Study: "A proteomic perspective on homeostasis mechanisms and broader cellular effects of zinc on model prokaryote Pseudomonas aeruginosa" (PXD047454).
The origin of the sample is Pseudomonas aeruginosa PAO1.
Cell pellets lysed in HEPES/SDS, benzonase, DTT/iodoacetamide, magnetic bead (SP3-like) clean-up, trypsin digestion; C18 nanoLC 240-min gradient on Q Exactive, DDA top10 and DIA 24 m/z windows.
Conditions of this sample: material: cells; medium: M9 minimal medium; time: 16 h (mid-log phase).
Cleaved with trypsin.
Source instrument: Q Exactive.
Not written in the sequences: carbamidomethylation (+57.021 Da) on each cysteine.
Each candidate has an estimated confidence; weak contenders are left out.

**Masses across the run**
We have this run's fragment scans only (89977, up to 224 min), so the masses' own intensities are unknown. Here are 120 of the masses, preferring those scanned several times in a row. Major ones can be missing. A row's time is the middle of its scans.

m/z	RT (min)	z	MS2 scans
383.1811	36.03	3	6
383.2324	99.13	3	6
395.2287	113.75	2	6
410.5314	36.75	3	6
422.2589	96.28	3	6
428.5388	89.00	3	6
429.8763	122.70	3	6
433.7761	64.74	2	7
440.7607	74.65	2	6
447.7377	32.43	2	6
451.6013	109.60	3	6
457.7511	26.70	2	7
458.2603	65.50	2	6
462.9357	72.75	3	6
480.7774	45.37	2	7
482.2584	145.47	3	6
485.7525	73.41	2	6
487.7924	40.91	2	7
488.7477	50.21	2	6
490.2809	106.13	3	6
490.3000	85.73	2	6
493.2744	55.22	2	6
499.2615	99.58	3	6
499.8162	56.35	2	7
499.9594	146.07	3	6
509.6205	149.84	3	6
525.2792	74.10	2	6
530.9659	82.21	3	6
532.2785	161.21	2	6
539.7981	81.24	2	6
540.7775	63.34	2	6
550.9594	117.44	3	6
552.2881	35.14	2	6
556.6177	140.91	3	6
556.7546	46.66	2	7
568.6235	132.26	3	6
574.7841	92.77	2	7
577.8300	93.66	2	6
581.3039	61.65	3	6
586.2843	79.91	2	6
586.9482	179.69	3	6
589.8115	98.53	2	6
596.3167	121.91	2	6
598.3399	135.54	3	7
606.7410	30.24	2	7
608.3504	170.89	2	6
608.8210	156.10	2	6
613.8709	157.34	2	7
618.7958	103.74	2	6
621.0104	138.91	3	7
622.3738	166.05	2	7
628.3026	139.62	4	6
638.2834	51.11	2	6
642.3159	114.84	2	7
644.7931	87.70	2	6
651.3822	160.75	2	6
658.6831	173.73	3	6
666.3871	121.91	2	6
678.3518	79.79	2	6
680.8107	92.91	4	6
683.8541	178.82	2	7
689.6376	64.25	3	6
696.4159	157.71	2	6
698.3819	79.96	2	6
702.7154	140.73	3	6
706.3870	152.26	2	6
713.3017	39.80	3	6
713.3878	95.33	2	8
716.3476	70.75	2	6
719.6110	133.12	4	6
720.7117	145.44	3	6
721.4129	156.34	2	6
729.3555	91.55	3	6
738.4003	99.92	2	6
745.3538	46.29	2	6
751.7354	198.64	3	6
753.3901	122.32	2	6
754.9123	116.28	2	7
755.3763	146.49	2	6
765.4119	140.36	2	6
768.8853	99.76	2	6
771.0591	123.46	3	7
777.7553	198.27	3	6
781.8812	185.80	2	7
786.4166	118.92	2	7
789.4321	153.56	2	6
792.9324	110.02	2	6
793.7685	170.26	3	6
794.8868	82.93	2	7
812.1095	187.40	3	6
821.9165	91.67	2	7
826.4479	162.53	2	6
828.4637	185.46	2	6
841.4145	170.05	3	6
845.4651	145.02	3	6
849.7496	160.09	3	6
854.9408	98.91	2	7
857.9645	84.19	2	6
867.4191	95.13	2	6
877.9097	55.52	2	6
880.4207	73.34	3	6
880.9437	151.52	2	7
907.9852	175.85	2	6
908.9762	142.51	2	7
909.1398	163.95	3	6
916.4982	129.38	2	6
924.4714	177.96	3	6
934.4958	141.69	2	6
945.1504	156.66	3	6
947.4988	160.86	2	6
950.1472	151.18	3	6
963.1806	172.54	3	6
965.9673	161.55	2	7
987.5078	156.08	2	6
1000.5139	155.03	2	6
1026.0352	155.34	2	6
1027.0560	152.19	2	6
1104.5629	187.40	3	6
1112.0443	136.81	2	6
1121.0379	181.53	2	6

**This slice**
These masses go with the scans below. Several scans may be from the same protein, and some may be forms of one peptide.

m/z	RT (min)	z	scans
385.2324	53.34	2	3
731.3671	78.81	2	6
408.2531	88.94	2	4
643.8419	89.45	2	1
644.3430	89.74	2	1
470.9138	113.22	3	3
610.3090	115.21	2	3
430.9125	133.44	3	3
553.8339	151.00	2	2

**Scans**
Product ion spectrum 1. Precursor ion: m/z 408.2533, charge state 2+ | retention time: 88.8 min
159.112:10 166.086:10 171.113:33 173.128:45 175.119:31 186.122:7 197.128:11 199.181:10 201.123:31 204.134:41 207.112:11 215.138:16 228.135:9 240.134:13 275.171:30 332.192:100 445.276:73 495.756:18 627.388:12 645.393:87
ID: GISLLGAGK, 99%
Protein: Type II secretion system protein F (IPC1295_14975, A0A7M2ZVG6)
Marked peaks: y4 (332.192) | y7 (645.393) | y5 (445.276) | internal IS-28 (173.128) | y2 (204.134) | b2 (171.113) | internal IS (201.123) | y3 (275.171) | b3-18 (240.134) | y7-18 (627.388) | y2-18 (186.122)

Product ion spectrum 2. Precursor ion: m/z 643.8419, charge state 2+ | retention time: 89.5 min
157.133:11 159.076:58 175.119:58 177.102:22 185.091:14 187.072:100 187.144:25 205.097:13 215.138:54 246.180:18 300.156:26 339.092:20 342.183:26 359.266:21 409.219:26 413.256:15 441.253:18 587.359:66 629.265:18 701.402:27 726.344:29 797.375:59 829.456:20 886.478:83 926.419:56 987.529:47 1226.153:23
ID: GELTGQNPMLVK, 99%
Protein: Type II secretion system protein F (IPC1295_14975, A0A7M2ZVG6)
Marked peaks: b2 (187.072) | y8 (886.478) | y5 (587.359) | b8 (797.375) | a2 (159.076) | internal LT (215.138) | y9 (987.529) | y6 (701.402) | internal PML (342.183) | b3 (300.156) | internal LT-28 (187.144) | y3 (359.266) | y7 (829.456) | internal PMLV (441.253) | y2 (246.180)

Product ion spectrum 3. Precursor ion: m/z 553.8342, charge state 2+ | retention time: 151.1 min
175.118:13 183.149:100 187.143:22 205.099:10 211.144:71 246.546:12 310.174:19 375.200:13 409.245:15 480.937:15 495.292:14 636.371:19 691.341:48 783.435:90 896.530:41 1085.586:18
ID: LPIFGGIVYK, 99%
Protein: Type II secretion system protein F (IPC1295_14975, A0A7M2ZVG6)
Marked peaks: a2 (183.149) | y7 (783.435) | b2 (211.144) | y8 (896.530) | y2 (310.174) | y6 (636.371) | y3 (409.245) | internal IFGG (375.200) | internal FG (205.099)

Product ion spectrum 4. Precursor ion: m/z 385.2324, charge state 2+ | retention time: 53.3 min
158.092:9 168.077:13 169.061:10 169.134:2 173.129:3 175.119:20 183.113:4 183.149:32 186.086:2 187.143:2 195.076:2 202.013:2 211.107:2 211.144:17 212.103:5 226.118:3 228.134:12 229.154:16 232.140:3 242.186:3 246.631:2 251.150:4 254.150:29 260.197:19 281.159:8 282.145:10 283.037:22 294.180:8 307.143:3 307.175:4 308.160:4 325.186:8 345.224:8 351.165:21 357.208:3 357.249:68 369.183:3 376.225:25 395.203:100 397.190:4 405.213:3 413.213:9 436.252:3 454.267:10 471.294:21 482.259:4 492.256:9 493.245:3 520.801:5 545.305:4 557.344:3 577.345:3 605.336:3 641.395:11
ID: QGINPLK, 99%
Protein: Type II secretion system protein F (IPC1295_14975, A0A7M2ZVG6)
Marked peaks: b4-18 (395.203) | y3 (357.249) | internal PL-28 (183.149) | precursor-18^2 (376.225) | y4 (471.294) | y2 (260.197) | internal PL (211.144) | b2-18 (168.077) | internal IN (228.134) | y6 (641.395) | y4-17 (454.267) | b3-17 (282.145) | b2-17 (169.061) | b5-18 (492.256) | a2 (158.092) | b4 (413.213) | internal INP (325.186) | b3-18 (281.159) | internal NP (212.103) | b6-18 (605.336) | y2-18 (242.186) | b5-17 (493.245) | b2 (186.086)

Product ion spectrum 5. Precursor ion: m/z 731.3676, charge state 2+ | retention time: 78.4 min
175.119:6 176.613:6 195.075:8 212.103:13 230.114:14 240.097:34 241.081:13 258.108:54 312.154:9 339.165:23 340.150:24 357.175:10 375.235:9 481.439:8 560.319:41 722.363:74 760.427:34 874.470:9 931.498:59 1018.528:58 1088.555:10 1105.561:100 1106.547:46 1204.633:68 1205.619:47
ID: QEVSSGNSLANSLR, 99%
Protein: Type II secretion system protein F (IPC1295_14975, A0A7M2ZVG6)
Marked peaks: y11 (1105.561) | precursor-18^2 (722.363) | y12 (1204.633) | y9 (931.498) | y10 (1018.528) | b2 (258.108) | y5 (560.319) | b2-18 (240.097) | y7 (760.427) | b3-17 (340.150) | b3-18 (339.165) | a2 (230.114) | b2-17 (241.081) | b3 (357.175) | y8 (874.470) | y3 (375.235) | y1 (175.119)

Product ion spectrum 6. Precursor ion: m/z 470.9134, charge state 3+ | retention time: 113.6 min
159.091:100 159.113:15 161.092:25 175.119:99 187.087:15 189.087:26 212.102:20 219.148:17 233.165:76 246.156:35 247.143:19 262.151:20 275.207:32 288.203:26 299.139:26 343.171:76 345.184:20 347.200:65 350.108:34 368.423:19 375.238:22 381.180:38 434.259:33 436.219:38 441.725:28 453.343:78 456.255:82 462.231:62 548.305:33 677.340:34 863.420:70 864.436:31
ID: TSVFIWEGTDKK, 90%
Protein: Type II secretion system protein F (IPC1295_14975, A0A7M2ZVG6)
Marked peaks: imm(W) (159.091) | b7 (863.420) | y6 (677.340) | b5 (548.305) | y2 (275.207) | b2 (189.087) | a2 (161.092)

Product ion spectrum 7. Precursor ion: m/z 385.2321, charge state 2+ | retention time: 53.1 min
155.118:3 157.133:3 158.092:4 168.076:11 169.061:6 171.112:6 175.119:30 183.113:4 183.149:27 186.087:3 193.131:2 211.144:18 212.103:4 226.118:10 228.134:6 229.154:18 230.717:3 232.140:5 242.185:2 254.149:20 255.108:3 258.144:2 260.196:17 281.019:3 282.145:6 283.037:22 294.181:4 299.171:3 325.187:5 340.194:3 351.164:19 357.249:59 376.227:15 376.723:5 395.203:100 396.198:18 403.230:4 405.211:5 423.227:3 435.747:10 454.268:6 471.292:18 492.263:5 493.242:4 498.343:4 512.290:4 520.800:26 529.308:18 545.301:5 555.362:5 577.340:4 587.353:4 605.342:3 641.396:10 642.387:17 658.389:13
Same precursor as scan 4 and at about the same time. Recurring here: that scan's b2, y2, y3, y4 and y6.
ID: QGINPLK, 99%
Protein: Type II secretion system protein F (IPC1295_14975, A0A7M2ZVG6)
Marked peaks: b4-18 (395.203) | y3 (357.249) | internal PL-28 (183.149) | y4 (471.292) | internal PL (211.144) | y2 (260.196) | precursor-18^2 (376.227) | b2-18 (168.076) | y6 (641.396) | y4-17 (454.268) | b2-17 (169.061) | internal GI (171.112) | b3-17 (282.145) | internal IN (228.134) | internal INP (325.187) | internal NP (212.103) | b5-17 (493.242) | a2 (158.092) | b2 (186.087) | b6-18 (605.342) | b3 (299.171) | y2-18 (242.185)

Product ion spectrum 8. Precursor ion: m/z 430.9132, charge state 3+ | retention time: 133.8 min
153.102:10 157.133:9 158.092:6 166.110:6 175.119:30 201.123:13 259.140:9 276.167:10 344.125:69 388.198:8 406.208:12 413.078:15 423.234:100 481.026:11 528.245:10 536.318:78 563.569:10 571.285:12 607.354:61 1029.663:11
ID: VKPMDIALFTR, 99%
Protein: Type II secretion system protein F (IPC1295_14975, A0A7M2ZVG6)
Marked peaks: y3 (423.234) | y4 (536.318) | internal PMD (344.125) | y5 (607.354) | y1 (175.119) | b5 (571.285) | y3-17 (406.208) | internal PMDIA (528.245) | y2 (276.167) | y2-17 (259.140) | y1-17 (158.092)

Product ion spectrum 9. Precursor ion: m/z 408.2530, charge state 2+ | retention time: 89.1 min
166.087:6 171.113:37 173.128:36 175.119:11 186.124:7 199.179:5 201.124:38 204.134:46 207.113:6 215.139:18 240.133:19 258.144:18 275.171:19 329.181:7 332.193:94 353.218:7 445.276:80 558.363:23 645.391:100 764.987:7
Same precursor as scan 1 and at about the same time. Recurring here: that scan's b2, y2, y3, y4, y5 and y7.
ID: GISLLGAGK, 99%
Protein: Type II secretion system protein F (IPC1295_14975, A0A7M2ZVG6)
Marked peaks: y7 (645.391) | y4 (332.193) | y5 (445.276) | y2 (204.134) | internal IS (201.124) | b2 (171.113) | internal IS-28 (173.128) | y6 (558.363) | y3 (275.171) | b3-18 (240.133) | b3 (258.144) | y2-18 (186.124) | b4-18 (353.218)

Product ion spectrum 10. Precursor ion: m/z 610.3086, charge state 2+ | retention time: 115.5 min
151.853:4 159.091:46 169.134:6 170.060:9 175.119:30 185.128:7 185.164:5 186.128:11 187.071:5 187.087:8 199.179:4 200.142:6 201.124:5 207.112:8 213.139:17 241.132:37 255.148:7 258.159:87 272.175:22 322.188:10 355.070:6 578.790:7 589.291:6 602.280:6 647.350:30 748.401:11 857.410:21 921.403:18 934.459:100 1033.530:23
ID: WVGETPVEFR, 99%
Protein: Probable transcriptional regulator (PA4787, Q9HV21)
Marked peaks: y8 (934.459) | a2 (258.159) | imm(W) (159.091) | y1 (175.119) | y5 (647.350) | y9 (1033.530) | y6 (748.401) | y2 (322.188) | internal GE (187.071)

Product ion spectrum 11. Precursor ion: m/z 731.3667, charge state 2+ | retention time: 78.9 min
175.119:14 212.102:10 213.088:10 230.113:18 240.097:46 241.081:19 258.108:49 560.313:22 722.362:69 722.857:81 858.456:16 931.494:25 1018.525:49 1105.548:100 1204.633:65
The same precursor as scan 5. Shared peaks include scan 5's b2, y1, y5, y9, y10, y11 and y12.
ID: QEVSSGNSLANSLR, 90%
Protein: Type II secretion system protein F (IPC1295_14975, A0A7M2ZVG6)
Marked peaks: y11 (1105.548) | precursor-17^2 (722.857) | precursor-18^2 (722.362) | y12 (1204.633) | b2 (258.108) | y10 (1018.525) | b2-18 (240.097) | y9 (931.494) | y5 (560.313) | b2-17 (241.081) | a2 (230.113) | y1 (175.119)

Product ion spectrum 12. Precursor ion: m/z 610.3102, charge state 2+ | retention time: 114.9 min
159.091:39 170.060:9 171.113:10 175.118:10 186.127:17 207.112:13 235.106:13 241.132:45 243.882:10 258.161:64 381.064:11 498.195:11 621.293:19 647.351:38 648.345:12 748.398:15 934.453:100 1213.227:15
The same precursor as scan 10. Recurring here: that scan's y1, y5, y6 and y8.
ID: WVGETPVEFR, 90%
Protein: Probable transcriptional regulator (PA4787, Q9HV21)
Marked peaks: y8 (934.453) | a2 (258.161) | imm(W) (159.091) | y5 (647.351) | y6 (748.398) | y1 (175.118)

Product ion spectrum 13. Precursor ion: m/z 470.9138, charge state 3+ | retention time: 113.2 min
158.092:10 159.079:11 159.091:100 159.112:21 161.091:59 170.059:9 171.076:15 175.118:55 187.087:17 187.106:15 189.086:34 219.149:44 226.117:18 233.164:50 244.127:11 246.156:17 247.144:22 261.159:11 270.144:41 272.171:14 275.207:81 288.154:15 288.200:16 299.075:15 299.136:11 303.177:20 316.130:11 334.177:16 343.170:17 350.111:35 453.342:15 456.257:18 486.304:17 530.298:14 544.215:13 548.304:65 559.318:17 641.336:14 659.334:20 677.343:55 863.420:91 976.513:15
Same precursor as scan 6 and at about the same time. The peaks in common include scan 6's b2, b5, b7, y2 and y6.
ID: TSVFIWEGTDKK, 99%
Protein: Type II secretion system protein F (IPC1295_14975, A0A7M2ZVG6)
Marked peaks: imm(W) (159.091) | b7 (863.420) | y2 (275.207) | b5 (548.304) | a2 (161.091) | y6 (677.343) | internal FI-28 (233.164) | internal VF-28 (219.149) | b3-18 (270.144) | b2 (189.086) | internal VF (247.144) | y6-18 (659.334) | internal SVF (334.177) | y8 (976.513) | b2-18 (171.076) | y3-17^2 (187.106) | b3 (288.154) | b5-18 (530.298) | internal WE (316.130) | internal DK (244.127) | internal FI (261.159)

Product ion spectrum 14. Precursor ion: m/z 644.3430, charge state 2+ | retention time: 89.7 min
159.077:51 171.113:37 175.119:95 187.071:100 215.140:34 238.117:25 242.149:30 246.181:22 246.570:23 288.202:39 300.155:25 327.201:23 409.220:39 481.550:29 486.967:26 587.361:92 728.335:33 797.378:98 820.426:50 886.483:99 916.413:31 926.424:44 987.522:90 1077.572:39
ID: GELTGQNPMLVK via the M+1 peak, 99%
Protein: Type II secretion system protein F (IPC1295_14975, A0A7M2ZVG6)
Marked peaks: b2 (187.071) | y8 (886.483) | b8 (797.378) | y5 (587.361) | y9 (987.522) | a2 (159.077) | internal LT (215.140) | b3 (300.155) | y2 (246.181)

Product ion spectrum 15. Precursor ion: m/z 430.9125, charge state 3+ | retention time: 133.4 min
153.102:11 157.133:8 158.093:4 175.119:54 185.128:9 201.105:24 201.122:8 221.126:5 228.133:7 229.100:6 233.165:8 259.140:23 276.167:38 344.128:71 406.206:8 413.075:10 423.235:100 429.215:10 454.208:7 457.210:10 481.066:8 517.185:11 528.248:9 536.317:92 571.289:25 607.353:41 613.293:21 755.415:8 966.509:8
The same precursor as scan 8 and at about the same time. Shared peaks include that scan's b5, y1, y2, y3, y4 and y5.
ID: VKPMDIALFTR, 99%
Protein: Type II secretion system protein F (IPC1295_14975, A0A7M2ZVG6)
Marked peaks: y3 (423.235) | y4 (536.317) | internal PMD (344.128) | y1 (175.119) | y5 (607.353) | y2 (276.167) | b5 (571.289) | internal PM-28 (201.105) | y2-17 (259.140) | internal PMDI (457.210) | internal IA (185.128) | internal PMDIA (528.248) | b7 (755.415) | y3-17 (406.206) | y8 (966.509) | internal IA-28 (157.133) | internal PM (229.100) | y1-17 (158.093)

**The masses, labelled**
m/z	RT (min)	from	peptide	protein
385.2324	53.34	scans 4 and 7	QGINPLK	Type II secretion system protein F (A0A7M2ZVG6)
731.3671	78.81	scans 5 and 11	QEVSSGNSLANSLR	Type II secretion system protein F (A0A7M2ZVG6)
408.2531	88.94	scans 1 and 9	GISLLGAGK	Type II secretion system protein F (A0A7M2ZVG6)
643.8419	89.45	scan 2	GELTGQNPMLVK	Type II secretion system protein F (A0A7M2ZVG6)
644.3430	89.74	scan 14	GELTGQNPMLVK via the M+1 peak	Type II secretion system protein F (A0A7M2ZVG6)
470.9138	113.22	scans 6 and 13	TSVFIWEGTDKK	Type II secretion system protein F (A0A7M2ZVG6)
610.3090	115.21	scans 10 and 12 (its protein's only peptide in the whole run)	WVGETPVEFR	Probable transcriptional regulator (Q9HV21) (rests on one peptide)
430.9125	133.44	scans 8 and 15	VKPMDIALFTR	Type II secretion system protein F (A0A7M2ZVG6)
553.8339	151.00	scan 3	LPIFGGIVYK	Type II secretion system protein F (A0A7M2ZVG6)

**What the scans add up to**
- Scans 1, 2, 3, 4, 5, 6, 7, 8, 9, 11, 13, 14 and 15: 7 peptides of Type II secretion system protein F (IPC1295_14975, A0A7M2ZVG6). These scans cover residues 8-19, 25-36, 42-48, 53-61, 63-73, 110-123 and 260-269 of its 406 residues.